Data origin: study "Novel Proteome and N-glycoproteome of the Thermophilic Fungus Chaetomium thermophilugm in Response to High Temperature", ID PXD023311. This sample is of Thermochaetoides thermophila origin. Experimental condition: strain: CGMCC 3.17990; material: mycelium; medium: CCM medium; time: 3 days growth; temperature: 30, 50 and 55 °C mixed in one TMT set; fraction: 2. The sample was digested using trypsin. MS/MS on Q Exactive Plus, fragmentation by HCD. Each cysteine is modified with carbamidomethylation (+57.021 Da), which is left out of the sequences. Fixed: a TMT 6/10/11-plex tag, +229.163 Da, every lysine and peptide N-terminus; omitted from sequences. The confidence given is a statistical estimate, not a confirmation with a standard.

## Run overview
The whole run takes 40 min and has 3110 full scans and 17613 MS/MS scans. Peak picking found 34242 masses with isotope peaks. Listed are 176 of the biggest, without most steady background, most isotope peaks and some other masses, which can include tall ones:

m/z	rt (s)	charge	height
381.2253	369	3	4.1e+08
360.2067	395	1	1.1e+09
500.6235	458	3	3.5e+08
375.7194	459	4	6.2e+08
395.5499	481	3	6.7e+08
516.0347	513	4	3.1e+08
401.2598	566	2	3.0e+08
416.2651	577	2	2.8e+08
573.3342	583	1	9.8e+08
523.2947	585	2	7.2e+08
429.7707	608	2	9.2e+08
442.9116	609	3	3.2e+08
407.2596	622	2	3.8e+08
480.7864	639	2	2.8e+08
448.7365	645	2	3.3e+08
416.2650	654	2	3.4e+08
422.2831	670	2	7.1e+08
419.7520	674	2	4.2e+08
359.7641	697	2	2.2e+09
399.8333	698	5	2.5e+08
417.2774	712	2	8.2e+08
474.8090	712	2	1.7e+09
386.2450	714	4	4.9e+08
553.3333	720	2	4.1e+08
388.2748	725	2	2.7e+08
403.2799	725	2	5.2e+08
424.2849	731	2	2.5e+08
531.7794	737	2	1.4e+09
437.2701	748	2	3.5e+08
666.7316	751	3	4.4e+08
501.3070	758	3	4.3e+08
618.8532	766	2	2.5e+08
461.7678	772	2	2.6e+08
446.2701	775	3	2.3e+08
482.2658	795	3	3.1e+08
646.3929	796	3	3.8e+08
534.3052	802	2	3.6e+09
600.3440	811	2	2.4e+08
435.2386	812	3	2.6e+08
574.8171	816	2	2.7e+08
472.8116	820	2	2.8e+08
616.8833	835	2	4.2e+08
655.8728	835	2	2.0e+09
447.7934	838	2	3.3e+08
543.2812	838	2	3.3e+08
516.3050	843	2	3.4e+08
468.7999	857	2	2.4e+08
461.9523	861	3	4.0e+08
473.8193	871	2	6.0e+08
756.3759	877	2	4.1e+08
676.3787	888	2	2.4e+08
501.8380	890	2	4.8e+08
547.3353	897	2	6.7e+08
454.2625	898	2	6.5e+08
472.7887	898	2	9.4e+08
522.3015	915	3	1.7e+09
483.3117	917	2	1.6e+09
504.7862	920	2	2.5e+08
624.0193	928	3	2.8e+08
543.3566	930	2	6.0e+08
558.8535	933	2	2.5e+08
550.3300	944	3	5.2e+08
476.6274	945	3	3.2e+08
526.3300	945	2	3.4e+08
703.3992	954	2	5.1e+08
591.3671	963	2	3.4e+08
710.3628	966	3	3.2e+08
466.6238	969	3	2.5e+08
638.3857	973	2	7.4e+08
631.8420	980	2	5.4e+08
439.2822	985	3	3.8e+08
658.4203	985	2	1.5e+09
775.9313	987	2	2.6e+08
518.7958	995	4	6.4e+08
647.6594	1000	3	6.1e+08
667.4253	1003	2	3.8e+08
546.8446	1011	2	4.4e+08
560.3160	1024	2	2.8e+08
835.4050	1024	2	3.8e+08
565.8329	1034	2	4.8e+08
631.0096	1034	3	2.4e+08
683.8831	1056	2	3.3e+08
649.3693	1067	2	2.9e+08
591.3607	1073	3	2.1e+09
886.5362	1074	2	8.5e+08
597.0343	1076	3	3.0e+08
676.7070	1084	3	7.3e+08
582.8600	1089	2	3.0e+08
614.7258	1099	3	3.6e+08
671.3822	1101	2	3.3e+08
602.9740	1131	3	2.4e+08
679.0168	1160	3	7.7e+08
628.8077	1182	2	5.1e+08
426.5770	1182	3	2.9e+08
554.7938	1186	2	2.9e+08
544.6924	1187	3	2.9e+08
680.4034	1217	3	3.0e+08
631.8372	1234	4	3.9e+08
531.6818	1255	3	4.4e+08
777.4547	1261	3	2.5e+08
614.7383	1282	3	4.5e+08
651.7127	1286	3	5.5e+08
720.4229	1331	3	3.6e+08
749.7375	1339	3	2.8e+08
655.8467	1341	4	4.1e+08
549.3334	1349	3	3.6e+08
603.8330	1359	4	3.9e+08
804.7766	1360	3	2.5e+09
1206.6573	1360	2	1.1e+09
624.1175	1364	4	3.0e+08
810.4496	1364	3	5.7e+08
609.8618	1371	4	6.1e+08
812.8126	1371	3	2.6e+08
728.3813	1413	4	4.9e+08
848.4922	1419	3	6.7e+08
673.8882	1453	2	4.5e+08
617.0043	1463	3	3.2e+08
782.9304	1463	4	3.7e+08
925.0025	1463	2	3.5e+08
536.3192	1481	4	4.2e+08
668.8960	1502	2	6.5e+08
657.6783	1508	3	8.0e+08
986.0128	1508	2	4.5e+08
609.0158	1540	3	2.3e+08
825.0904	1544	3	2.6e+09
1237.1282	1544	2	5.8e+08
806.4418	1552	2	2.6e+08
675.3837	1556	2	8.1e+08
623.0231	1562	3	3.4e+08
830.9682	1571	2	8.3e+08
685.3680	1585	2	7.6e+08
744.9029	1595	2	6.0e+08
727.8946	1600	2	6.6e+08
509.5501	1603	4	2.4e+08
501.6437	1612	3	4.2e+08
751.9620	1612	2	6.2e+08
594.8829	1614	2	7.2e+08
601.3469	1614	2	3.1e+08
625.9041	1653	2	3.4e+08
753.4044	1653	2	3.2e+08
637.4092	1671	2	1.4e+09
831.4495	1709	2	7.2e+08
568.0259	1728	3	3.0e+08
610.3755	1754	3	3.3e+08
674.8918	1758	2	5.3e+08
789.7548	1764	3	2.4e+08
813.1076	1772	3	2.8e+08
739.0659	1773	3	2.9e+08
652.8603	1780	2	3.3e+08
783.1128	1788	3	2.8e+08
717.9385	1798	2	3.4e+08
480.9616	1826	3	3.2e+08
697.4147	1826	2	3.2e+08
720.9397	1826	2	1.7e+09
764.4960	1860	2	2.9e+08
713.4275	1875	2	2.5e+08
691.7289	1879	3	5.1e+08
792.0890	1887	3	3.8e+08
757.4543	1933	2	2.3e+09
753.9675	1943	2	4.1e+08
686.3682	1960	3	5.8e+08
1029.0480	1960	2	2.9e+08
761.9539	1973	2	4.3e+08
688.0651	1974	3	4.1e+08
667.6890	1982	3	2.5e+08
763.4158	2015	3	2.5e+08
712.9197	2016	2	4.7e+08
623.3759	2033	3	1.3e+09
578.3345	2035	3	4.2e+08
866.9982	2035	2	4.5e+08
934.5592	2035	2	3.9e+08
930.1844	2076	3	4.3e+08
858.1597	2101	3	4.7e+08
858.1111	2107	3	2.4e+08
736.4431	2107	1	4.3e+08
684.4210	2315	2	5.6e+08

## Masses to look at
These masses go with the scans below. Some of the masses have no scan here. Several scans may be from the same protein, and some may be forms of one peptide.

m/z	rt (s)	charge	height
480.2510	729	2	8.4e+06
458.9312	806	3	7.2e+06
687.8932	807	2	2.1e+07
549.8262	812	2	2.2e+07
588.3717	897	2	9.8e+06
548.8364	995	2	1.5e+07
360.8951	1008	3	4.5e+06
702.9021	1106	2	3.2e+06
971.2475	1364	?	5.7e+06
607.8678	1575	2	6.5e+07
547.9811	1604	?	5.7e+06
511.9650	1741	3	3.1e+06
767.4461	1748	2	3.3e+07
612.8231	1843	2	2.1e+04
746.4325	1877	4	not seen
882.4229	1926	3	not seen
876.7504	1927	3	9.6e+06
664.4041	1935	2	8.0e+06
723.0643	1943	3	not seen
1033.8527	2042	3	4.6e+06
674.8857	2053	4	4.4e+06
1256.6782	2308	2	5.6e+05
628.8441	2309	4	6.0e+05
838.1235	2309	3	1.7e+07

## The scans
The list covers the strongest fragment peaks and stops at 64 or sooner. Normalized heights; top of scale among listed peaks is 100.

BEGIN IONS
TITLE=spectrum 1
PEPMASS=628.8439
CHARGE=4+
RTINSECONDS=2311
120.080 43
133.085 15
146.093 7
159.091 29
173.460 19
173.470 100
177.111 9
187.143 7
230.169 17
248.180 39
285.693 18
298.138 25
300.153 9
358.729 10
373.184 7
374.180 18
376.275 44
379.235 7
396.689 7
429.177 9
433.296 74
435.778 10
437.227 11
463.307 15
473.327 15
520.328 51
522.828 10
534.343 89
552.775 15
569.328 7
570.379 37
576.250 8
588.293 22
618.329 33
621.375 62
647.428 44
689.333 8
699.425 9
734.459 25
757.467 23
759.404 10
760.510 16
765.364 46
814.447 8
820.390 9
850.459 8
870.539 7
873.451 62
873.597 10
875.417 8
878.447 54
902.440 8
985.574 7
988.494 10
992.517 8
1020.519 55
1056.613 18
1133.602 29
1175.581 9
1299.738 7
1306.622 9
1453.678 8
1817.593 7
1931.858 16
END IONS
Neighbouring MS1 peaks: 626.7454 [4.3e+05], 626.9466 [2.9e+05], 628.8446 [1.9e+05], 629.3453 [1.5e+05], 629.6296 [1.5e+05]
Peptide: TGTEM[Oxidation]LPEAMFWLLLTGK
Match confidence: very strong
Source protein: Citrate synthase (CTHT_0010810, G0S0Q0, Chaetomium thermophilum)
Fragment matches: y3 at 534.343 | y2 at 433.296 | b6 at 878.447 | b5 at 765.364 | y1 at 376.275 | y4 at 647.428 | immonium F at 120.080 | b4 at 618.329 | immonium W at 159.091 | int. PEA at 298.138 | intact tag at 230.169 | y5 at 760.510 | y6 at 873.597 | b9 at 1175.581 | b10 at 1306.622 | int. PEAM at 429.177 | b11 at 1453.678 | b6-CH4SO at 814.447 | int. PEAMF at 576.250

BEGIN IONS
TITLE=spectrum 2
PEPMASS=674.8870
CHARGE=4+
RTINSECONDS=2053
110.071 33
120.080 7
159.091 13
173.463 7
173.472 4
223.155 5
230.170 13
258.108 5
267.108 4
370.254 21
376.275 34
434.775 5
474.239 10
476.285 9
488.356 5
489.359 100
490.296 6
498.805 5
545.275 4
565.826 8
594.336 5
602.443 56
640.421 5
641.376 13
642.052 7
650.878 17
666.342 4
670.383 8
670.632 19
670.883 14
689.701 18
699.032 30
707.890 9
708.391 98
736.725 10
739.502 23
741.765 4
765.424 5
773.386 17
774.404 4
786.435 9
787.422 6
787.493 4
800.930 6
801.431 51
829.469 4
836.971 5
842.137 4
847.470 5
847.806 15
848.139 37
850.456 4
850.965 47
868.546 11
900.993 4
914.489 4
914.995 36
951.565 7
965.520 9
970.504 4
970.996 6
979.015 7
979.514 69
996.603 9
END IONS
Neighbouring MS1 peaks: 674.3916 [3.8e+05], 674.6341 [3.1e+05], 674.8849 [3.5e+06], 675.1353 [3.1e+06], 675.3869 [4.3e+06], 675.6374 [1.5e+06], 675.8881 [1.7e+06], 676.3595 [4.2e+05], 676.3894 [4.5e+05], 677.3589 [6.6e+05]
Peptide: EDALDKGIDWVQEHILK
Match confidence: very strong
Source protein: Uncharacterized protein (CTHT_0035080, G0S6P1, Chaetomium thermophilum)
Fragment matches: y2 at 489.359 | b9²⁺ at 708.391 | b13²⁺ at 979.514 | y3 at 602.443 | b10²⁺ at 801.431 | b11²⁺ at 850.965 | b12²⁺ at 914.995 | y1 at 376.275 | immonium H at 110.071 | b14³⁺ at 699.032 | y4 at 739.502 | y4²⁺ at 370.254 | precursor-NH3⁴⁺ at 670.632 | b5 at 773.386 | b8²⁺ at 650.878 | precursor-NH3⁴⁺ M+1 at 670.883 | immonium W at 159.091 | y8²⁺ at 641.376 | intact tag at 230.170 | y5 at 868.546 | b15³⁺ at 736.725 | b2 at 474.239 | y6 at 996.603 | b6²⁺ at 565.826 | precursor-H2O⁴⁺ at 670.383 | y12³⁺ at 642.052 | b13-NH3²⁺ at 970.996 | y6-NH3²⁺ at 490.296 | b7²⁺ at 594.336 | int. QE at 258.108 | y6²⁺ at 498.805 | y5²⁺ at 434.775 | y15³⁺ at 741.765 | b13-H2O²⁺ at 970.504 | int. EH at 267.108 | b3 at 545.275

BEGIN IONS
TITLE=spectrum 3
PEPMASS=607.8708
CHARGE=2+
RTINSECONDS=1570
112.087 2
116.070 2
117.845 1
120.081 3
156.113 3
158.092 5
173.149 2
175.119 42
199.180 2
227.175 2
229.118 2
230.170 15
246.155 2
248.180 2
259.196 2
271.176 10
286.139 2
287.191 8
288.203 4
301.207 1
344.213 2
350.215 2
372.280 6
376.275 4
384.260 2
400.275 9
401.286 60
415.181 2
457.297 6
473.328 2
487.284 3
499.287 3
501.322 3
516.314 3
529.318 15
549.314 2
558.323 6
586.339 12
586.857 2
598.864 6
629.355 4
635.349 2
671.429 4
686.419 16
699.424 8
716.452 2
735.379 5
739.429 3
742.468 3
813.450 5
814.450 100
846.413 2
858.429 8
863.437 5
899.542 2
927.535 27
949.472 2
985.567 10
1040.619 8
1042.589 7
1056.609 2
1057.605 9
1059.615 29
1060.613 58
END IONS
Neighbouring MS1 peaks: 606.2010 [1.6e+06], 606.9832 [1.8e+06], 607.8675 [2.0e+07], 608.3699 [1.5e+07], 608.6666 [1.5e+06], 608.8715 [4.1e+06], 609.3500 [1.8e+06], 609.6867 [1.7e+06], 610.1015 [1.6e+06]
Peptide: GIEGLDIIR
Match confidence: very strong
Source protein: D-amino-acid oxidase-like protein (CTHT_0037050, G0S7P3, Chaetomium thermophilum)
Fragment matches: b6 at 814.450 | y3 at 401.286 | y1 at 175.119 | b7 at 927.535 | y6 at 686.419 | intact tag at 230.170 | b3 at 529.318 | b4 at 586.339 | y2-NH3 at 271.176 | b2 at 400.275 | b8 at 1040.619 | b1 at 287.191 | b5 at 699.424 | a2 at 372.280 | precursor-H2O²⁺ at 598.864 | y1-NH3 at 158.092 | a5 at 671.429 | y2 at 288.203 | a3 at 501.322 | y4 at 516.314 | y4-NH3 at 499.287 | int. GLD at 286.139 | y3-NH3 at 384.260 | int. II-CO at 199.180 | a7 at 899.542 | int. II at 227.175 | immonium R-NH3 at 112.087 | a1 at 259.196 | int. LD at 229.118 | int. EGLD at 415.181

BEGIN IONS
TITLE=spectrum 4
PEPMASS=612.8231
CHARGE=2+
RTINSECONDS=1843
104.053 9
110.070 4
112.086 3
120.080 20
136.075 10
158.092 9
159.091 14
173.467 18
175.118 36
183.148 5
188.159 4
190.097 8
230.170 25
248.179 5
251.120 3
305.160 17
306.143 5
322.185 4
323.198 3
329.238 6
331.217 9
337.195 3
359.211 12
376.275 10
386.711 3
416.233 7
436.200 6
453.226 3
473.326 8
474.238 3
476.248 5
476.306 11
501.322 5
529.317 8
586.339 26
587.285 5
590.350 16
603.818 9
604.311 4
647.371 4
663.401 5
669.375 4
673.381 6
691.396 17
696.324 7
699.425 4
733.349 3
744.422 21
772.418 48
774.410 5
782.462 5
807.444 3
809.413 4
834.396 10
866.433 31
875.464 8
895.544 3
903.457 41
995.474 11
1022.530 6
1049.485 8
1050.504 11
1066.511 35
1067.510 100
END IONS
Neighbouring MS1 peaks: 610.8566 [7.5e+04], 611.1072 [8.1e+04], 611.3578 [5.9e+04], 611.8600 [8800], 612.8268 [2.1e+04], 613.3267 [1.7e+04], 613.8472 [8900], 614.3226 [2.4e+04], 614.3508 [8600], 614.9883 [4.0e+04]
Peptide: EGLGWMFR
Match confidence: very strong
Source protein: Putative mitochondrial dicarboxylate protein (CTHT_0016040, G0S255, Chaetomium thermophilum)
Fragment matches: b5 at 772.418 | b6 at 903.457 | y1 at 175.118 | y7 at 866.433 | b4 at 586.339 | intact tag at 230.170 | a5 at 744.422 | immonium F at 120.080 | y2-NH3 at 305.160 | immonium W at 159.091 | b1 at 359.211 | precursor-H2O²⁺ at 603.818 | immonium M at 104.053 | a1 at 331.217 | y1-NH3 at 158.092 | a6 at 875.464 | b3 at 529.317 | y5 at 696.324 | b2 at 416.233 | y3-NH3 at 436.200 | a3 at 501.322 | precursor-NH3²⁺ at 604.311 | y6 at 809.413 | y2 at 322.185 | y3 at 453.226 | immonium R-NH3 at 112.086

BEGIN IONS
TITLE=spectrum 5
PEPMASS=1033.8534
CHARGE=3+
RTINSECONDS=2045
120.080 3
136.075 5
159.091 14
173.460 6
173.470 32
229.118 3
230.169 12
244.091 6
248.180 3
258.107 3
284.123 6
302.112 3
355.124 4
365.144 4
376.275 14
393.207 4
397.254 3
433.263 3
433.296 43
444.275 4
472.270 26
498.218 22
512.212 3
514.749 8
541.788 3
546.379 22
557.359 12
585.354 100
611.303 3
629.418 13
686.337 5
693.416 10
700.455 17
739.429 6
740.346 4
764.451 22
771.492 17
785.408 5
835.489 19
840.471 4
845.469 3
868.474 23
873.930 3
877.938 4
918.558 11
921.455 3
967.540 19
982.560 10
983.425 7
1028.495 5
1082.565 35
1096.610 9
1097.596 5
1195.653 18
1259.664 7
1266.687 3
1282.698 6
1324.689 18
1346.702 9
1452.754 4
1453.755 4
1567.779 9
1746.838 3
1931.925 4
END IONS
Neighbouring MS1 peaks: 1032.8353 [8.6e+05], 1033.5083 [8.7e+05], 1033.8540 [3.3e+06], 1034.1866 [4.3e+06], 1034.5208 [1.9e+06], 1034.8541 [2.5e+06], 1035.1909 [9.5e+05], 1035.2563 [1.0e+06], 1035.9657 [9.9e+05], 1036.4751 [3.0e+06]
Peptide: GGGALPGEVDLEQDWSYNFAAM[Oxidation]LGK
Match confidence: very strong
Source protein: Citrate synthase (CTHT_0010810, G0S0Q0, Chaetomium thermophilum)
Fragment matches: b5 at 585.354 | y2 at 433.296 | b10 at 1082.565 | b4 at 472.270 | b8 at 868.474 | y5 at 764.451 | int. PGEVD at 498.218 | y3 at 546.379 | b9 at 967.540 | y6 at 835.489 | b12 at 1324.689 | b11 at 1195.653 | y5-CH4SO at 700.455 | y6-CH4SO at 771.492 | y1 at 376.275 | immonium W at 159.091 | y4-CH4SO at 629.418 | a5 at 557.359 | intact tag at 230.169 | y7-CH4SO at 918.558 | y4 at 693.416 | y7 at 982.560 | b14 at 1567.779 | y10 at 1346.702 | y8 at 1096.610 | y9 at 1259.664 | int. PGE at 284.123 | b7 at 739.429 | int. QD at 244.091 | y10-CH4SO at 1282.698 | immonium Y at 136.075 | a8 at 840.471 | a4 at 444.275 | b13 M+1 at 1453.755 | b13 at 1452.754 | int. SYN at 365.144 | int. EV at 229.118 | immonium F at 120.080 | int. EQ at 258.107 | int. PGEVDL at 611.303 | int. SYNF at 512.212 | int. DW at 302.112

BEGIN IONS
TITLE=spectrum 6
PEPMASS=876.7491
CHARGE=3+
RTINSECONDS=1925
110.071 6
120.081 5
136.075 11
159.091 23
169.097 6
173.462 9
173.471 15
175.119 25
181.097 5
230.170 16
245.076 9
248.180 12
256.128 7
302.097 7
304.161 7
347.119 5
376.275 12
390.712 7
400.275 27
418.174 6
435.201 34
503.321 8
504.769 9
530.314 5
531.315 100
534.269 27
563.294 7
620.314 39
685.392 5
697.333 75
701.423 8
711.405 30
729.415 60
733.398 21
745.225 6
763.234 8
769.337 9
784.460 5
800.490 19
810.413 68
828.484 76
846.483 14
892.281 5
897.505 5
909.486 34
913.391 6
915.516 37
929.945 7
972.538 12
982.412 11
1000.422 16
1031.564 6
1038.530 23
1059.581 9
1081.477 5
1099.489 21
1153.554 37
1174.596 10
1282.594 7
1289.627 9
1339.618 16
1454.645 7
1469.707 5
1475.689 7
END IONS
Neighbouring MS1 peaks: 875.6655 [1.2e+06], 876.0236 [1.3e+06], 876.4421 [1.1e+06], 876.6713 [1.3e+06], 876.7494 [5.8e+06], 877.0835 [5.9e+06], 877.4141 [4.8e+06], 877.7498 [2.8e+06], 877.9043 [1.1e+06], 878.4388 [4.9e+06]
Peptide: GLMPTVSGSDDGEDEVIYVMER
Match confidence: very strong
Source protein: D-amino-acid oxidase-like protein (CTHT_0037050, G0S7P3, Chaetomium thermophilum)
Fragment matches: b3 at 531.315 | b6 at 828.484 | y5 at 697.333 | y6 at 810.413 | b5 at 729.415 | y9 at 1153.554 | b7 at 915.516 | y3 at 435.201 | y7 at 909.486 | b5-H2O at 711.405 | y4 at 534.269 | b2 at 400.275 | y1 at 175.119 | y8 at 1038.530 | a6 at 800.490 | intact tag at 230.170 | y11 at 1339.618 | b8 at 972.538 | immonium Y at 136.075 | b10 at 1174.596 | b11 at 1289.627 | int. ED at 245.076 | a3 at 503.321 | a5 at 701.423 | y10 at 1282.594 | y2 at 304.161 | y12 at 1454.645 | int. DGE at 302.097 | b13 at 1475.689 | y3-NH3 at 418.174 | int. SGSD at 347.119 | b7-H2O at 897.505

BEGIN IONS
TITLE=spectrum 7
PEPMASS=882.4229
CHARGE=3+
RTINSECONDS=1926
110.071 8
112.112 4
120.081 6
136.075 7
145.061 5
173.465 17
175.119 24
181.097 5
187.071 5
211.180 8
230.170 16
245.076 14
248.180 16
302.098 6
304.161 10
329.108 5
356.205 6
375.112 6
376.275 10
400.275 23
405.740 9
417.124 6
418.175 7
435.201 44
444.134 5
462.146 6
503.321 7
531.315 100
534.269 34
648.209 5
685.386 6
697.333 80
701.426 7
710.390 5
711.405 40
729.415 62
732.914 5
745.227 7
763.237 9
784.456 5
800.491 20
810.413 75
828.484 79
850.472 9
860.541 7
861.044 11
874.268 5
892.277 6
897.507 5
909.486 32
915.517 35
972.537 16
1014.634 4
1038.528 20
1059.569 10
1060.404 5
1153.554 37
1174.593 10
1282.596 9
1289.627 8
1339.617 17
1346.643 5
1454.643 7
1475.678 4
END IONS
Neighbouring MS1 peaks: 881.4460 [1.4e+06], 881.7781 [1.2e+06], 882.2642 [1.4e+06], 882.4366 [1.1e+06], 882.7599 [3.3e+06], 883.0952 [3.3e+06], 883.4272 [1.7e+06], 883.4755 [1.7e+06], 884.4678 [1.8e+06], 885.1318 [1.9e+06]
Peptide: GLMP[Oxidation]TVSGSDDGEDEVIYVMER as its M+1 isotope
Match confidence: weak
Other candidates: GLM[Oxidation]PTVSGSDDGEDEVIYVMER as its M+1 isotope (very weak)
Source protein: D-amino-acid oxidase-like protein (CTHT_0037050, G0S7P3, Chaetomium thermophilum)
Fragment matches for the leading candidate: b3 at 531.315 | y5 at 697.333 | y6 at 810.413 | y3 at 435.201 | y9 at 1153.554 | y4 at 534.269 | y7 at 909.486 | y1 at 175.119 | b2 at 400.275 | y8 at 1038.528 | y11 at 1339.617 | intact tag at 230.170 | int. ED at 245.076 | y2 at 304.161 | y10 at 1282.596 | immonium Y at 136.075 | a3 at 503.321 | y12 at 1454.643 | y3-NH3 at 418.175 | int. GSDD at 375.112 | int. DGE at 302.098 | int. DDGE at 417.124 | int. SG at 145.061 | int. GE at 187.071

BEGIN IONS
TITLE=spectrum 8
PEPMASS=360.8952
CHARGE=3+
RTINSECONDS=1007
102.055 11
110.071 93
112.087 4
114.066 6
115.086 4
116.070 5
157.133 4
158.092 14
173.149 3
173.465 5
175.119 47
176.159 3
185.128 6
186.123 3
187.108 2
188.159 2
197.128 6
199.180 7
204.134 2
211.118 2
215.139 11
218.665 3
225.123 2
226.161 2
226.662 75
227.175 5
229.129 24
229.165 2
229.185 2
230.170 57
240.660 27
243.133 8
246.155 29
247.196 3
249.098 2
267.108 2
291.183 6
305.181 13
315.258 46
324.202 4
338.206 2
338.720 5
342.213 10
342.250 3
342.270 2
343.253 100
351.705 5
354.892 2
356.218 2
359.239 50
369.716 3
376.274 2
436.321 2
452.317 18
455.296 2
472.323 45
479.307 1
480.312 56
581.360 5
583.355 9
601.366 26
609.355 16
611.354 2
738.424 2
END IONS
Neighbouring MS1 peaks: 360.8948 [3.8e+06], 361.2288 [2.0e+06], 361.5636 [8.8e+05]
Peptide: LHELLAR
Match confidence: very strong
Source protein: KH RNA-binding domain-containing protein (CTHT_0029580, G0S8E3, Chaetomium thermophilum)
Fragment matches: b1 at 343.253 | immonium H at 110.071 | intact tag at 230.170 | b2 at 480.312 | y3 at 359.239 | y1 at 175.119 | a1 at 315.258 | y4 at 472.323 | y2 at 246.155 | b2²⁺ at 240.660 | y5 at 601.366 | y2-NH3 at 229.129 | a2 at 452.317 | b3 at 609.355 | y1-NH3 at 158.092 | b3²⁺ at 305.181 | int. EL-CO at 215.139 | immonium E at 102.055 | y3-NH3 at 342.213 | y5-H2O at 583.355 | int. EL at 243.133 | int. LL-CO at 199.180 | int. LA at 185.128 | a3 at 581.360 | int. LL at 227.175 | int. LA-CO at 157.133 | immonium R-NH3 at 112.087 | y6²⁺ at 369.716 | y4-NH3 at 455.296 | int. ELL-H2O at 338.206 | y6 at 738.424 | int. EL-H2O at 225.123 | int. HE at 267.108 | int. HE-H2O at 249.098 | precursor-H2O³⁺ at 354.892 | int. ELL at 356.218

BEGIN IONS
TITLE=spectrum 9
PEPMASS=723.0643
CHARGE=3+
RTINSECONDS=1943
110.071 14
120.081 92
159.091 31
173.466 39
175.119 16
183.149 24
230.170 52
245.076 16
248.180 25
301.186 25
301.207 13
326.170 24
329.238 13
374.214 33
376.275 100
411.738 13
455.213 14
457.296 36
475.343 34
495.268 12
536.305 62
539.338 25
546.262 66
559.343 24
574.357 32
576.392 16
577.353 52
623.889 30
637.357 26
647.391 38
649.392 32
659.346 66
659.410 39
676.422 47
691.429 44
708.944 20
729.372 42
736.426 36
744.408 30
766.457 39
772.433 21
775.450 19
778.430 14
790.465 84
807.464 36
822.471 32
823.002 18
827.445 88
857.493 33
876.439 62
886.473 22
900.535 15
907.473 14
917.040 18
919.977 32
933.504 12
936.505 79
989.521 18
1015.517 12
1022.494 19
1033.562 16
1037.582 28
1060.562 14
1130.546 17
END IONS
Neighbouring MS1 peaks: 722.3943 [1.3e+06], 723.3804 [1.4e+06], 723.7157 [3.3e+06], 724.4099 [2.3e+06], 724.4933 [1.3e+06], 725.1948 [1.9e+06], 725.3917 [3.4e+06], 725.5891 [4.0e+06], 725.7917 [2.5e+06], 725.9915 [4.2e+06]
Peptide: AALSDGLFQPNPWYK as its M+2 isotope
Match confidence: very strong
Source protein: D-amino-acid oxidase-like protein (CTHT_0037050, G0S7P3, Chaetomium thermophilum)
Fragment matches: y1 at 376.275 | immonium F at 120.081 | y5 at 936.505 | intact tag at 230.170 | b7 at 857.493 | y4 at 822.471 | immonium W at 159.091 | b6 at 744.408 | y2 at 539.338 | y6 at 1033.562 | b1 at 301.207 | y4²⁺ at 411.738

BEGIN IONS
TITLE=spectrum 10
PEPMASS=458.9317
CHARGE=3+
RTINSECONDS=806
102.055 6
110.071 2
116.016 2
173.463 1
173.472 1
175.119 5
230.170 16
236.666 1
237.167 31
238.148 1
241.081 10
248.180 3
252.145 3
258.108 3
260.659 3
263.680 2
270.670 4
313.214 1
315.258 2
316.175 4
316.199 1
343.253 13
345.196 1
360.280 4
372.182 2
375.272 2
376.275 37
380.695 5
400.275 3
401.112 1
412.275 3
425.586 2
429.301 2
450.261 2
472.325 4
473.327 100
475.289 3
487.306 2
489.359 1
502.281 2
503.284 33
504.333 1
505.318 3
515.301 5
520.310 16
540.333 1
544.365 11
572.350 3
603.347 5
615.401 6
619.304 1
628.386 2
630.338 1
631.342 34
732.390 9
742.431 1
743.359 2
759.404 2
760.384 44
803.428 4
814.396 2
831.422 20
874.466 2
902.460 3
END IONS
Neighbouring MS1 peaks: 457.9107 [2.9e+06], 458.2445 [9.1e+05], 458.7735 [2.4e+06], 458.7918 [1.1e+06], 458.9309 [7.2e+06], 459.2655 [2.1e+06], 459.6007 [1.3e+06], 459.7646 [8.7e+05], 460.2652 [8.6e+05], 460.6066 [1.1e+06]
Peptide: LCQEAAPK
Match confidence: very strong
Source protein: Xanthine phosphoribosyltransferase-like protein (CTHT_0044900, G0S983, Chaetomium thermophilum)
Fragment matches: y2 at 473.327 | b4 at 760.384 | y1 at 376.275 | b3 at 631.342 | b2 at 503.284 | y2²⁺ at 237.167 | b5 at 831.422 | intact tag at 230.170 | b1 at 343.253 | y3 at 544.365 | a4 at 732.390 | y4 at 615.401 | immonium E at 102.055 | a3 at 603.347 | a5 at 803.428 | b6 at 902.460 | int. QE at 258.108 | a2 at 475.289 | a1 at 315.258 | b4-NH3 at 743.359 | b5-NH3 at 814.396 | a6 at 874.466

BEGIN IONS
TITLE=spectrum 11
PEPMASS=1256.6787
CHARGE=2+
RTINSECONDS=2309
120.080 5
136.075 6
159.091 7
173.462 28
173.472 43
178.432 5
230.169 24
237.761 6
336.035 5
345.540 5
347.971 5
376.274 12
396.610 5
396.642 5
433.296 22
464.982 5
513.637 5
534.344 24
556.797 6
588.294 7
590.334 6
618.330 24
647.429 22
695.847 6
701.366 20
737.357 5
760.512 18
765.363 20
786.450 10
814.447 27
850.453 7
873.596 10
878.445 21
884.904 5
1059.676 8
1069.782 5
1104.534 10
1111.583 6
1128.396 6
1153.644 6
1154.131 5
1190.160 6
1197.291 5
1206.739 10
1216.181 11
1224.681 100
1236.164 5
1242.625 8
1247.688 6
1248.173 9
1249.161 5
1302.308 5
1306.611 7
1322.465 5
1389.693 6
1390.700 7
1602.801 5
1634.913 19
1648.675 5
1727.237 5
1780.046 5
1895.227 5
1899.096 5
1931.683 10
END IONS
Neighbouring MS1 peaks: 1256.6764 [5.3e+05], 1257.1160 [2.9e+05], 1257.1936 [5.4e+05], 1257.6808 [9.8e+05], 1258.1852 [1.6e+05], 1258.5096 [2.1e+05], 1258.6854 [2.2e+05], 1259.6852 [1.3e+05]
The same neutral mass as scan 1, in a different charge state and at about the same time. The peaks in common include scan 1's b6, b10, y1, y2, y3, y4, y5 and y6.
Peptide: TGTEM[Oxidation]LPEAMFWLLLTGK
Match confidence: very strong
Source protein: Citrate synthase (CTHT_0010810, G0S0Q0, Chaetomium thermophilum)
Fragment matches: precursor-CH4SO²⁺ at 1224.681 | b6-CH4SO at 814.447 | y3 at 534.344 | intact tag at 230.169 | b4 at 618.330 | y4 at 647.429 | y2 at 433.296 | b6 at 878.445 | b5 at 765.363 | b5-CH4SO at 701.366 | y12 at 1634.913 | y5 at 760.512 | y1 at 376.274 | y8 at 1206.739 | y6 at 873.596 | b8 at 1104.534 | precursor-NH3²⁺ at 1248.173 | b10-CH4SO at 1242.625 | y7 at 1059.676 | immonium W at 159.091 | a6 at 850.453 | b11-CH4SO M+1 at 1390.700 | b10 at 1306.611 | b9-CH4SO at 1111.583 | b11-CH4SO at 1389.693 | a4 at 590.334 | precursor-H2O²⁺ at 1247.688 | immonium F at 120.080

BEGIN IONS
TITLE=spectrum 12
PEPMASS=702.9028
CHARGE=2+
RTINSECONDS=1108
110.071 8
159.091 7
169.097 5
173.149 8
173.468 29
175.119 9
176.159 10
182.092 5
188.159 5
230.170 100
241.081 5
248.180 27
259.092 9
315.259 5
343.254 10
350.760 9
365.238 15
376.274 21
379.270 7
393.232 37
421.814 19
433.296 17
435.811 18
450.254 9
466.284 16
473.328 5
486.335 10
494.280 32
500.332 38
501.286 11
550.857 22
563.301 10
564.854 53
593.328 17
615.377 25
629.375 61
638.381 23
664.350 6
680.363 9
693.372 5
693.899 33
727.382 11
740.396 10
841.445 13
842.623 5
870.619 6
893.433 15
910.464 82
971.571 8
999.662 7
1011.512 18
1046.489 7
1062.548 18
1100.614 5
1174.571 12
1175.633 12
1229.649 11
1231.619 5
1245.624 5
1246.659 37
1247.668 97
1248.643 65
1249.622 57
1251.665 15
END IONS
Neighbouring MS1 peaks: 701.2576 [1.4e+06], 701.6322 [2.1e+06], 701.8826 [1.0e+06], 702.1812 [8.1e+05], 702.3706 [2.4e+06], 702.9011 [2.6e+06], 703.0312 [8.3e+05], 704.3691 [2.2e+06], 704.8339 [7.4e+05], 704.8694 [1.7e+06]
Peptide: LKGIEEEE
Match confidence: moderate
Source protein: Putative mitochondrial dicarboxylate protein (CTHT_0016040, G0S255, Chaetomium thermophilum), if the peptide is right
Fragment matches: intact tag at 230.170 | b7²⁺ at 629.375 | b6²⁺ at 564.854 | b5²⁺ at 500.332 | precursor-H2O²⁺ at 693.899 | b4²⁺ at 435.811 | y7 at 1062.548 | b1 at 343.254 | y2-H2O at 259.092 | b5 at 999.662 | b4 at 870.619 | a4 at 842.623 | a1 at 315.259

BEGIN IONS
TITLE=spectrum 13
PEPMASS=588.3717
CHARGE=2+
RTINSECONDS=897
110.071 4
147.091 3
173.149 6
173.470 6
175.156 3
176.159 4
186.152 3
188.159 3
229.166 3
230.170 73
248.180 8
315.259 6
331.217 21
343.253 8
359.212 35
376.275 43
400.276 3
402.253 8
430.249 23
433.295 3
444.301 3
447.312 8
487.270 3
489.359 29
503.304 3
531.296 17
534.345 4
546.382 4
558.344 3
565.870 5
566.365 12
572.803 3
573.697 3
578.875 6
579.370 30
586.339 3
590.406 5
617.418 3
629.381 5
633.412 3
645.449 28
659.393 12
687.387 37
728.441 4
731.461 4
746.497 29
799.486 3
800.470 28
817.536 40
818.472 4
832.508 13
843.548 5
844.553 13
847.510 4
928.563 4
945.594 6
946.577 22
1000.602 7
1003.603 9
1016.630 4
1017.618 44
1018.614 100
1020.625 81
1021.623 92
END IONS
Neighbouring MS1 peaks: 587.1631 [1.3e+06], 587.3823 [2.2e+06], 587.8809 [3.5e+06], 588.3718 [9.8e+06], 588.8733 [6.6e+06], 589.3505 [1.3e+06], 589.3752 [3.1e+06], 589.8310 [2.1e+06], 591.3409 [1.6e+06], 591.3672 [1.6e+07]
Peptide: VAADTIK
Match confidence: moderate
Other candidates: EATGVLK (very weak)
Source protein: Uncharacterized protein (CTHT_0013790, G0S1J2, Chaetomium thermophilum), if the peptide is right
Fragment matches for the leading candidate: intact tag at 230.170 | y1 at 376.275 | b5 at 687.387 | precursor-H2O²⁺ at 579.370 | y2 at 489.359 | b6 at 800.470 | a5 at 659.393 | y3 at 590.406 | y6 at 847.510 | b4 at 586.339 | b2 at 400.276
Another precursor seems to contribute: ITNAVAK/2 at m/z 587.88, with b2 at 444.301 | y2 at 447.312 | y3 at 546.382 | b3 at 558.344 | y4 at 617.418 | b4 at 629.381 | y5 at 731.461 | b6 at 799.486 | y6 at 832.508

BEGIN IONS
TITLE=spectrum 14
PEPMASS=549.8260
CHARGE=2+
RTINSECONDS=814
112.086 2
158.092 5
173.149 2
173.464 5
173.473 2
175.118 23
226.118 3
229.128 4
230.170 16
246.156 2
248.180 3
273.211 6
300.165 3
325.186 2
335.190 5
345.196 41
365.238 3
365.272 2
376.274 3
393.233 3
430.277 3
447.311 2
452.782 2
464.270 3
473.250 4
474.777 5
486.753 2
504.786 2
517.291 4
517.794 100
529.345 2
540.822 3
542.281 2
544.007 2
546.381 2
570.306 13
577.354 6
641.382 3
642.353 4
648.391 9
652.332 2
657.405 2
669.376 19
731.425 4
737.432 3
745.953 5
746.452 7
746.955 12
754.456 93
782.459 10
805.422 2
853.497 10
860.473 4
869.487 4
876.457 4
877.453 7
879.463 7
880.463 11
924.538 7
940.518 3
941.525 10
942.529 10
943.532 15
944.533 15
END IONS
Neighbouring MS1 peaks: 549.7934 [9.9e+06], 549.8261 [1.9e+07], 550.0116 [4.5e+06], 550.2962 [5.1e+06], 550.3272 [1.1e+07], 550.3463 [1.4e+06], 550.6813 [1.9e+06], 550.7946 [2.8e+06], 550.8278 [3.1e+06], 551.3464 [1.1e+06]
Peptide: DPQVLAAR
Match confidence: very strong
Source protein: Uncharacterized protein (CTHT_0069900, G0SHG1, Chaetomium thermophilum)
Fragment matches: y7 at 754.456 | b1 at 345.196 | y1 at 175.118 | b4 at 669.376 | intact tag at 230.170 | b3 at 570.306 | b6 at 853.497 | b5 at 782.459 | b7 at 924.538 | y1-NH3 at 158.092 | y2-NH3 at 229.128 | y7-NH3 at 737.432 | a4 at 641.382 | int. PQ at 226.118 | y3-NH3 at 300.165 | y4 at 430.277 | precursor-H2O²⁺ at 540.822 | y5 at 529.345 | y6 at 657.405 | int. PQV at 325.186 | immonium R-NH3 at 112.086 | y2 at 246.156

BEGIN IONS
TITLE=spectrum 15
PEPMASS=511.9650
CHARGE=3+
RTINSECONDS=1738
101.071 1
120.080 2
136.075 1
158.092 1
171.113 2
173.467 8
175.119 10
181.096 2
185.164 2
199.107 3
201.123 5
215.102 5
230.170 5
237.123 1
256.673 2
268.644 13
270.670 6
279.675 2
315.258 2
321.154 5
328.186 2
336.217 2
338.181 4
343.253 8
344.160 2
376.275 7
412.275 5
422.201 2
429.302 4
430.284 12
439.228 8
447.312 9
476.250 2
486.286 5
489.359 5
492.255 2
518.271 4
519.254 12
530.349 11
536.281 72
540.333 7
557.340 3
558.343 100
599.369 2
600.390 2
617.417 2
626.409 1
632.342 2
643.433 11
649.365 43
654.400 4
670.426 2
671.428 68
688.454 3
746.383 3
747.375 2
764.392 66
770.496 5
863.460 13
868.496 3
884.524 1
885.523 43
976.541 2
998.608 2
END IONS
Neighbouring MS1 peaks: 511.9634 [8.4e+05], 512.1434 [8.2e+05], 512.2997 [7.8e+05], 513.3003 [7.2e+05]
Peptide: LSQLVDLPTYR
Match confidence: very strong
Source protein: Vacuolar protein sorting-associated protein 35 (CTHT_0035730, G0S709, Chaetomium thermophilum)
Fragment matches: b3 at 558.343 | y4 at 536.281 | b4 at 671.428 | y6 at 764.392 | y5 at 649.365 | b6 at 885.523 | y7 at 863.460 | y4²⁺ at 268.644 | b2 at 430.284 | y4-NH3 at 519.254 | a4 at 643.433 | a3 at 530.349 | y1 at 175.119 | y3 at 439.228 | b1 at 343.253 | b3-H2O at 540.333 | b2-H2O at 412.275 | b5 at 770.496 | int. VD at 215.102 | y2-NH3 at 321.154 | intact tag at 230.170 | b4-NH3 at 654.400 | y4-H2O at 518.271 | y2 at 338.181 | y6-H2O at 746.383 | b6-NH3 at 868.496 | int. PT at 199.107 | int. PT-H2O at 181.096 | a1 at 315.258 | y8 at 976.541 | y3-NH3 at 422.201 | y5-NH3 at 632.342 | int. PT-CO at 171.113 | int. LVD at 328.186 | b7 at 998.608 | y1-NH3 at 158.092 | immonium Y at 136.075 | immonium Q at 101.071

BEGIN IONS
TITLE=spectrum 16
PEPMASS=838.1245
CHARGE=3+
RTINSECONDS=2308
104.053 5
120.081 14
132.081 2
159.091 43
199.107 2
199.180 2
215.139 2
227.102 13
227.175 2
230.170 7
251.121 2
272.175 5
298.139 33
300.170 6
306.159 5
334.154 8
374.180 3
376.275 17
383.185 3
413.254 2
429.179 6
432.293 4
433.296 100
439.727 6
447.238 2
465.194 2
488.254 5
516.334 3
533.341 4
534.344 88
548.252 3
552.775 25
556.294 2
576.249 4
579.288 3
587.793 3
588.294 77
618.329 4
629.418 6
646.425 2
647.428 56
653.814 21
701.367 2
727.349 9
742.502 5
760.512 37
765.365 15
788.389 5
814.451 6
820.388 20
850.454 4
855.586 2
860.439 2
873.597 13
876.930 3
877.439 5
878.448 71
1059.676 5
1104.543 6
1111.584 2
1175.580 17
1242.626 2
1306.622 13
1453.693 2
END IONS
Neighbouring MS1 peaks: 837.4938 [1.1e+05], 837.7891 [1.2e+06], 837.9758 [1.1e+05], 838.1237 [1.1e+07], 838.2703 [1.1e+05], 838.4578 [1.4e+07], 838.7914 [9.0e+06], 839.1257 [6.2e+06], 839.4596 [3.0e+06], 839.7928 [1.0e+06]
Same neutral mass as scan 1, in a different charge state and at about the same time. Recurring here: scan 1's b10, b11, y1, y2, y3, y4, y5 and y6.
Peptide: TGTEM[Oxidation]LPEAMFWLLLTGK
Match confidence: very strong
Source protein: Citrate synthase (CTHT_0010810, G0S0Q0, Chaetomium thermophilum)
Fragment matches: y2 at 433.296 | y3 at 534.344 | b6 at 878.448 | y4 at 647.428 | immonium W at 159.091 | y5 at 760.512 | int. PEA at 298.139 | b9 at 1175.580 | y1 at 376.275 | b5 at 765.365 | immonium F at 120.081 | int. PE at 227.102 | y6 at 873.597 | b10 at 1306.622 | int. FW at 334.154 | intact tag at 230.170 | b8 at 1104.543 | y4-H2O at 629.418 | b6-CH4SO at 814.451 | int. WL at 300.170 | int. PEAM at 429.179 | int. WL-CO at 272.175 | y7 at 1059.676 | y5-H2O at 742.502 | int. FW-CO at 306.159 | immonium M at 104.053 | b4 at 618.329 | int. PEAMF at 576.249 | a6 at 850.454 | y3-H2O at 516.334 | int. LL at 227.175 | int. FWL at 447.238 | int. LL-CO at 199.180 | b5-CH4SO at 701.367 | b6-H2O at 860.439 | int. PE-CO at 199.107 | y6-H2O at 855.586 | b10-CH4SO at 1242.626 | int. WLL at 413.254 | int. LT at 215.139 | b9-CH4SO at 1111.584 | b11 at 1453.693 | int. MFW at 465.194

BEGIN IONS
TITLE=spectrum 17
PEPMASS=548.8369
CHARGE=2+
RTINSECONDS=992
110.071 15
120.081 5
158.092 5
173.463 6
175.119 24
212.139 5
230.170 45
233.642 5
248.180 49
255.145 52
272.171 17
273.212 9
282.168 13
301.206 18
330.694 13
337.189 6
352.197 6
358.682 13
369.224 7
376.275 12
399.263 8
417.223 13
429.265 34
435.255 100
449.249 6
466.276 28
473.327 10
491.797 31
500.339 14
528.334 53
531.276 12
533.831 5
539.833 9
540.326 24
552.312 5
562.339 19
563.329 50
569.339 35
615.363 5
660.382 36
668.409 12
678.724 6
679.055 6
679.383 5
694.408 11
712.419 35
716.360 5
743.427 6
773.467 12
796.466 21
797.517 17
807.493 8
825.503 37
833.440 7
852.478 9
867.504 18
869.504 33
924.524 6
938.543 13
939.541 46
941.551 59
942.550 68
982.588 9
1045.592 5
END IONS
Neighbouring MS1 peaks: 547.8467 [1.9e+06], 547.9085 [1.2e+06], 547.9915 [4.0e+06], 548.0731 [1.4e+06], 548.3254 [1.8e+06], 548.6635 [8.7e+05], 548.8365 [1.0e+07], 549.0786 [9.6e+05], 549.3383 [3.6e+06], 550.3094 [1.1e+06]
Peptide: AQVPSLPR
Match confidence: very strong
Source protein: Serine/threonine-protein phosphatase 2A 56 kDa regulatory subunit (CTHT_0061290, G0SF98, Chaetomium thermophilum)
Fragment matches: b3 at 528.334 | y2-NH3 at 255.145 | intact tag at 230.170 | b6 at 825.503 | b5 at 712.419 | y5 at 569.339 | b2 at 429.265 | y1 at 175.119 | precursor-NH3²⁺ at 540.326 | y7 at 796.466 | b1 at 301.206 | y2 at 272.171 | a3 at 500.339 | y6 at 668.409 | b5-H2O at 694.408 | precursor-H2O²⁺ at 539.833 | a1 at 273.212 | b6-H2O at 807.493 | y1-NH3 at 158.092 | y5-NH3 at 552.312
Another precursor seems to contribute: RGPLTDLPPPPPR/3 at m/z 547.99, with y3 at 369.224 | y4 at 466.276 | y5 at 563.329 | y6 at 660.382 | y7 at 773.467 | b6 at 869.504 | b7 at 982.588

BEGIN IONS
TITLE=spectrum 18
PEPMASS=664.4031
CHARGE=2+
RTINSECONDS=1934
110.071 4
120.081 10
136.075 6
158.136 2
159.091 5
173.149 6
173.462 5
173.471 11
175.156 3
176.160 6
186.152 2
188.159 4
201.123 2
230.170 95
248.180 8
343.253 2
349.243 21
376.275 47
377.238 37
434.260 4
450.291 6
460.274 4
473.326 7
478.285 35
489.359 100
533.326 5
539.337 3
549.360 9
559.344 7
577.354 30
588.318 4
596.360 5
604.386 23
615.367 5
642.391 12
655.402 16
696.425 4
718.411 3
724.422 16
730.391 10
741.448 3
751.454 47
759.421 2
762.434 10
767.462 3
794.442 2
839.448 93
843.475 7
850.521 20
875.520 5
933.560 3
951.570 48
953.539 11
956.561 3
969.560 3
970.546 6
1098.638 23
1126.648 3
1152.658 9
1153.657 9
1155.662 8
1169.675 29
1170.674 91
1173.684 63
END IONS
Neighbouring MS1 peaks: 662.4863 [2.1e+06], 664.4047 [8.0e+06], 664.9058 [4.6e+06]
Peptide: FTVFDLK
Match confidence: very strong
Source protein: WD40 domain-containing protein (CTHT_0026240, G0S6C2, Chaetomium thermophilum)
Fragment matches: y2 at 489.359 | intact tag at 230.170 | b5 at 839.448 | y6 at 951.570 | y4 at 751.454 | y1 at 376.275 | b1 at 377.238 | b2 at 478.285 | b3 at 577.354 | y3 at 604.386 | a1 at 349.243 | y5 at 850.521 | precursor-H2O²⁺ at 655.402 | b4 at 724.422 | immonium F at 120.081 | a3 at 549.360 | b3-H2O at 559.344 | a2 at 450.291 | a4 at 696.425 | b2-H2O at 460.274 | y6-H2O at 933.560 | int. TV at 201.123

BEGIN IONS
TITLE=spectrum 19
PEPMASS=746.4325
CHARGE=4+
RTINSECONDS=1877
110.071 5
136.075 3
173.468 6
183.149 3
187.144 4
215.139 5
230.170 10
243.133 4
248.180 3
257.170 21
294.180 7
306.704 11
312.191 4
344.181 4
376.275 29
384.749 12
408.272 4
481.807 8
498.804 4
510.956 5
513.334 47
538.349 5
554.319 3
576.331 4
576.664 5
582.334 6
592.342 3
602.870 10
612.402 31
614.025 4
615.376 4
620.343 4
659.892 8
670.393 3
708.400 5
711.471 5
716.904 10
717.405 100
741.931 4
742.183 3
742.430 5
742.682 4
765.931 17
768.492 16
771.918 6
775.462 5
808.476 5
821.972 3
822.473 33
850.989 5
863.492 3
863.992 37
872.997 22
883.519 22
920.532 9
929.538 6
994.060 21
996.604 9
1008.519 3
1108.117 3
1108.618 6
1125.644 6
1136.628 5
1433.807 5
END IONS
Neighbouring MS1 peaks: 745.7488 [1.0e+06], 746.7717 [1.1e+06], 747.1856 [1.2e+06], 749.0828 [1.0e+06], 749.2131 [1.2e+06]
Peptide: FKVELENDPITIEIDGVVHK
Match confidence: very strong
Source protein: Uncharacterized protein (CTHT_0069900, G0SHG1, Chaetomium thermophilum)
Fragment matches: b8²⁺ at 717.405 | y2 at 513.334 | b11-H2O²⁺ at 863.992 | b10²⁺ at 822.473 | y3 at 612.402 | y1 at 376.275 | y6 at 883.519 | b11²⁺ at 872.997 | y2²⁺ at 257.170 | b13²⁺ at 994.060 | b9²⁺ at 765.931 | y5 at 768.492 | y5²⁺ at 384.749 | y3²⁺ at 306.704 | b6²⁺ at 602.870 | intact tag at 230.170 | y7 at 996.604 | b12-H2O²⁺ at 920.532 | b7²⁺ at 659.892 | b4²⁺ at 481.807 | int. PIT-H2O at 294.180 | y8 at 1125.644 | b12²⁺ at 929.538 | y8-NH3 at 1108.618 | immonium H at 110.071 | b8 at 1433.807 | b8-H2O²⁺ at 708.400 | int. IT at 215.139 | b16²⁺ at 1136.628 | b5²⁺ at 538.349 | y12²⁺ at 775.462 | precursor-NH3⁴⁺ M+1 at 742.430 | y4 at 711.471 | precursor-NH3⁴⁺ M+2 at 742.682 | y7²⁺ at 498.804 | int. IT-CO at 187.144 | int. EL at 243.133 | precursor-H2O⁴⁺ at 741.931 | int. PIT at 312.191 | int. TIE at 344.181 | y10²⁺ at 670.393 | precursor-NH3⁴⁺ at 742.183 | b15²⁺ at 1108.117 | y8-H2O²⁺ at 554.319

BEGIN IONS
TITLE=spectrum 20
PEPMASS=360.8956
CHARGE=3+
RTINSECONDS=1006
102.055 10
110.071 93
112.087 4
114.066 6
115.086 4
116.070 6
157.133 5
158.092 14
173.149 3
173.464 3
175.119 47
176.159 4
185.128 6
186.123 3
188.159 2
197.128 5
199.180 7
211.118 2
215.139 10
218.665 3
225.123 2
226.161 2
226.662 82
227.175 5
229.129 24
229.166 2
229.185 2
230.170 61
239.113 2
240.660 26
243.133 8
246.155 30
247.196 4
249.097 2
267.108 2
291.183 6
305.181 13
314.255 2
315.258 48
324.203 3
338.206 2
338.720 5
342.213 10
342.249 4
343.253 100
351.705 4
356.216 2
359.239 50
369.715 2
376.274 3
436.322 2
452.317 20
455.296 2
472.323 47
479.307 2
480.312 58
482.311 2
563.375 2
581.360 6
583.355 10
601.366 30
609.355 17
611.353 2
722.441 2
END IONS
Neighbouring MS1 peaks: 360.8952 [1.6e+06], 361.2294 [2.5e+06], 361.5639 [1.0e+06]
Same precursor as scan 8 and at about the same time. The peaks in common include scan 8's b3, b3²⁺, y1, y2, y3, y4, y5 and y6²⁺.
Peptide: LHELLAR
Match confidence: very strong
Source protein: KH RNA-binding domain-containing protein (CTHT_0029580, G0S8E3, Chaetomium thermophilum)
Fragment matches: b1 at 343.253 | immonium H at 110.071 | intact tag at 230.170 | b2 at 480.312 | y3 at 359.239 | a1 at 315.258 | y4 at 472.323 | y1 at 175.119 | y5 at 601.366 | y2 at 246.155 | b2²⁺ at 240.660 | y2-NH3 at 229.129 | a2 at 452.317 | b3 at 609.355 | y1-NH3 at 158.092 | b3²⁺ at 305.181 | int. EL-CO at 215.139 | immonium E at 102.055 | y5-H2O at 583.355 | y3-NH3 at 342.213 | int. EL at 243.133 | int. LL-CO at 199.180 | int. LA at 185.128 | a3 at 581.360 | int. LA-CO at 157.133 | int. LL at 227.175 | immonium R-NH3 at 112.087 | y4-NH3 at 455.296 | int. ELL-H2O at 338.206 | int. HE at 267.108 | y6²⁺ at 369.715 | int. HE-H2O at 249.097 | int. EL-H2O at 225.123 | int. HE-CO at 239.113 | int. ELL at 356.216 | b4 at 722.441

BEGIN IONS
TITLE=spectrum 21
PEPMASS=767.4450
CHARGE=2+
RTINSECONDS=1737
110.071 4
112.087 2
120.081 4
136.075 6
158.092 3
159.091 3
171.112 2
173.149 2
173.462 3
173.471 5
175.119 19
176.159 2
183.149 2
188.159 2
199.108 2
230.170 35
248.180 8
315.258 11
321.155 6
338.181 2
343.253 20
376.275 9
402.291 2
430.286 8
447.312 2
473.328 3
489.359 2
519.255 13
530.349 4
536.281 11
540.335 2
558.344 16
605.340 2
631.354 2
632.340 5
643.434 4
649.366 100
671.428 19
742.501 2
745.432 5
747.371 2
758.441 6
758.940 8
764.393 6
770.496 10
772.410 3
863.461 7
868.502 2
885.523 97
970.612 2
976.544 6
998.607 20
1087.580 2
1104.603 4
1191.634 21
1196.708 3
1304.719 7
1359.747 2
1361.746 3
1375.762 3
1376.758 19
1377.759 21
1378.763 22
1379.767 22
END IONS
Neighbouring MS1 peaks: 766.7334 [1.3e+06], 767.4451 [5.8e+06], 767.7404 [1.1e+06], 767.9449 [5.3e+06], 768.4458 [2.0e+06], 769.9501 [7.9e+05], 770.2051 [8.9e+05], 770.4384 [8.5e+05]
Same neutral mass as scan 15, at another charge and at about the same time. Recurring here: that scan's b7, y1, y2, y4, y5, y6, y7 and y8.
Peptide: LSQLVDLPTYR
Match confidence: very strong
Source protein: Vacuolar protein sorting-associated protein 35 (CTHT_0035730, G0S709, Chaetomium thermophilum)
Fragment matches: y5 at 649.366 | b6 at 885.523 | intact tag at 230.170 | y10 at 1191.634 | b1 at 343.253 | b7 at 998.607 | b4 at 671.428 | y1 at 175.119 | b3 at 558.344 | y4-NH3 at 519.255 | y4 at 536.281 | a1 at 315.258 | b5 at 770.496 | precursor-H2O²⁺ M+1 at 758.940 | b2 at 430.286 | y7 at 863.461 | y8 at 976.544 | immonium Y at 136.075 | y6 at 764.393 | precursor-H2O²⁺ at 758.441 | y2-NH3 at 321.155 | y5-NH3 at 632.340 | a4 at 643.434 | y9 at 1104.603 | a3 at 530.349 | y1-NH3 at 158.092 | b9 at 1196.708 | int. PT at 199.108 | y5-H2O at 631.354 | int. PT-CO at 171.112 | y2 at 338.181 | a7 at 970.612 | immonium R-NH3 at 112.087 | a5 at 742.501 | y9-NH3 at 1087.580 | b3-H2O at 540.335 | b6-NH3 at 868.502 | a2 at 402.291 | y6-NH3 at 747.371

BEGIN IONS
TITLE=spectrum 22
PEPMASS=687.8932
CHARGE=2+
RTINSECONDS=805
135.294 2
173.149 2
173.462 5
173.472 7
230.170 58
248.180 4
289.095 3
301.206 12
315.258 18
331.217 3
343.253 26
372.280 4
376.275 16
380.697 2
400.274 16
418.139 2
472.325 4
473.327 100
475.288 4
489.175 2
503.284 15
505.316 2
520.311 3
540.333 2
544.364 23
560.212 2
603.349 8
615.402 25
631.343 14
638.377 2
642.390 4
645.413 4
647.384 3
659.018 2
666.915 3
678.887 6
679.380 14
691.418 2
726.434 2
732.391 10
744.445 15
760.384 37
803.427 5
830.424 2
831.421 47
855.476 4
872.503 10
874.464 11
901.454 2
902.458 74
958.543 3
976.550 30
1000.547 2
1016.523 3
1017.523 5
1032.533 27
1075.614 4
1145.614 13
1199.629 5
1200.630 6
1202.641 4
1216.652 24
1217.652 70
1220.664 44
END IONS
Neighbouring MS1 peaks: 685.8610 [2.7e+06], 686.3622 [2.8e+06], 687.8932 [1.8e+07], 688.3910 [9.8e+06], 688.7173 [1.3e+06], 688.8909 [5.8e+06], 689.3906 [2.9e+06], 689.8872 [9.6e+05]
The same neutral mass as scan 10, at another charge and at about the same time. The peaks in common include that scan's b3, b4, b5, b6, y1, y2, y3 and y4.
Peptide: LCQEAAPK
Match confidence: very strong
Source protein: Xanthine phosphoribosyltransferase-like protein (CTHT_0044900, G0S983, Chaetomium thermophilum)
Fragment matches: y2 at 473.327 | b6 at 902.458 | intact tag at 230.170 | b5 at 831.421 | b4 at 760.384 | y7 at 1032.533 | b1 at 343.253 | y4 at 615.402 | y3 at 544.364 | a1 at 315.258 | y1 at 376.275 | y5 at 744.445 | b2 at 503.284 | b3 at 631.343 | precursor-NH3²⁺ at 679.380 | a6 at 874.464 | a4 at 732.391 | y6 at 872.503 | a3 at 603.349 | precursor-H2O²⁺ at 678.887 | a5 at 803.427 | a2 at 475.288 | y6-NH3 at 855.476 | int. CQ at 289.095 | int. CQEA at 489.175 | int. CQE at 418.139 | y5-H2O at 726.434
Another precursor seems to contribute: AVPTSSVEK/2 at m/z 688.41, with b2 at 400.274 | y2 at 505.316 | y4 at 691.418 | y7 at 976.550 | b8 at 1000.547 | y8 at 1075.614

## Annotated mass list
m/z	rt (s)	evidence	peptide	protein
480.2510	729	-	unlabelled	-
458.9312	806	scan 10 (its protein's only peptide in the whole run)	LCQEAAPK	Xanthine phosphoribosyltransferase-like protein (G0S983) (rests on one peptide)
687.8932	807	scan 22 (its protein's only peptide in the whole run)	LCQEAAPK	Xanthine phosphoribosyltransferase-like protein (G0S983) (rests on one peptide)
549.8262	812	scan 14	DPQVLAAR	Uncharacterized protein (G0SHG1)
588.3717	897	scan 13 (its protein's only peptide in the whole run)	VAADTIK (uncertain)	Uncharacterized protein (G0S1J2), if the peptide is right (rests on one peptide)
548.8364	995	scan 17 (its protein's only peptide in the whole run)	AQVPSLPR	Serine/threonine-protein phosphatase 2A 56 kDa regulatory subunit (G0SF98) (rests on one peptide)
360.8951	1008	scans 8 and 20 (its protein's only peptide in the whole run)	LHELLAR	KH RNA-binding domain-containing protein (G0S8E3) (rests on one peptide)
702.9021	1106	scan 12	LKGIEEEE (uncertain)	Putative mitochondrial dicarboxylate protein (G0S255), if the peptide is right
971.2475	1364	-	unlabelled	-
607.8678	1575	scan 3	GIEGLDIIR	D-amino-acid oxidase-like protein (G0S7P3)
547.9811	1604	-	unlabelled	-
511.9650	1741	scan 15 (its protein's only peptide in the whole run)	LSQLVDLPTYR	Vacuolar protein sorting-associated protein 35 (G0S709) (rests on one peptide)
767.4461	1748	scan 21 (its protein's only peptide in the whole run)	LSQLVDLPTYR	Vacuolar protein sorting-associated protein 35 (G0S709) (rests on one peptide)
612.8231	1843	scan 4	EGLGWMFR	Putative mitochondrial dicarboxylate protein (G0S255)
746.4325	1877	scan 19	FKVELENDPITIEIDGVVHK	Uncharacterized protein (G0SHG1)
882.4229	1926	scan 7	GLMP[Oxidation]TVSGSDDGEDEVIYVMER as its M+1 isotope (site uncertain)	D-amino-acid oxidase-like protein (G0S7P3)
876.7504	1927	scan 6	GLMPTVSGSDDGEDEVIYVMER	D-amino-acid oxidase-like protein (G0S7P3)
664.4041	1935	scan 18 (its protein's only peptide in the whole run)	FTVFDLK	WD40 domain-containing protein (G0S6C2) (rests on one peptide)
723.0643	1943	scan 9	AALSDGLFQPNPWYK as its M+2 isotope	D-amino-acid oxidase-like protein (G0S7P3)
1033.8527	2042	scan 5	GGGALPGEVDLEQDWSYNFAAM[Oxidation]LGK	Citrate synthase (G0S0Q0)
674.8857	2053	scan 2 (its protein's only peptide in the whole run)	EDALDKGIDWVQEHILK	Uncharacterized protein (G0S6P1) (rests on one peptide)
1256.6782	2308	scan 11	TGTEM[Oxidation]LPEAMFWLLLTGK	Citrate synthase (G0S0Q0)
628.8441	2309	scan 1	TGTEM[Oxidation]LPEAMFWLLLTGK	Citrate synthase (G0S0Q0)
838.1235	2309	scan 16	TGTEM[Oxidation]LPEAMFWLLLTGK	Citrate synthase (G0S0Q0)

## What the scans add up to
- Scans 1, 5, 11 and 16: 2 peptides of Citrate synthase (CTHT_0010810, G0S0Q0, Chaetomium thermophilum). These scans cover residues 113-130 and 226-250 of its 473 residues.
- Scans 3, 6, 7 and 9: 3 peptides of D-amino-acid oxidase-like protein (CTHT_0037050, G0S7P3, Chaetomium thermophilum). These scans cover residues 102-116, 224-245 and 290-298 of its 361 residues.
- Scans 14 and 19: 2 peptides of Uncharacterized protein (CTHT_0069900, G0SHG1, Chaetomium thermophilum). These scans cover residues 86-105 and 248-255 of its 394 residues.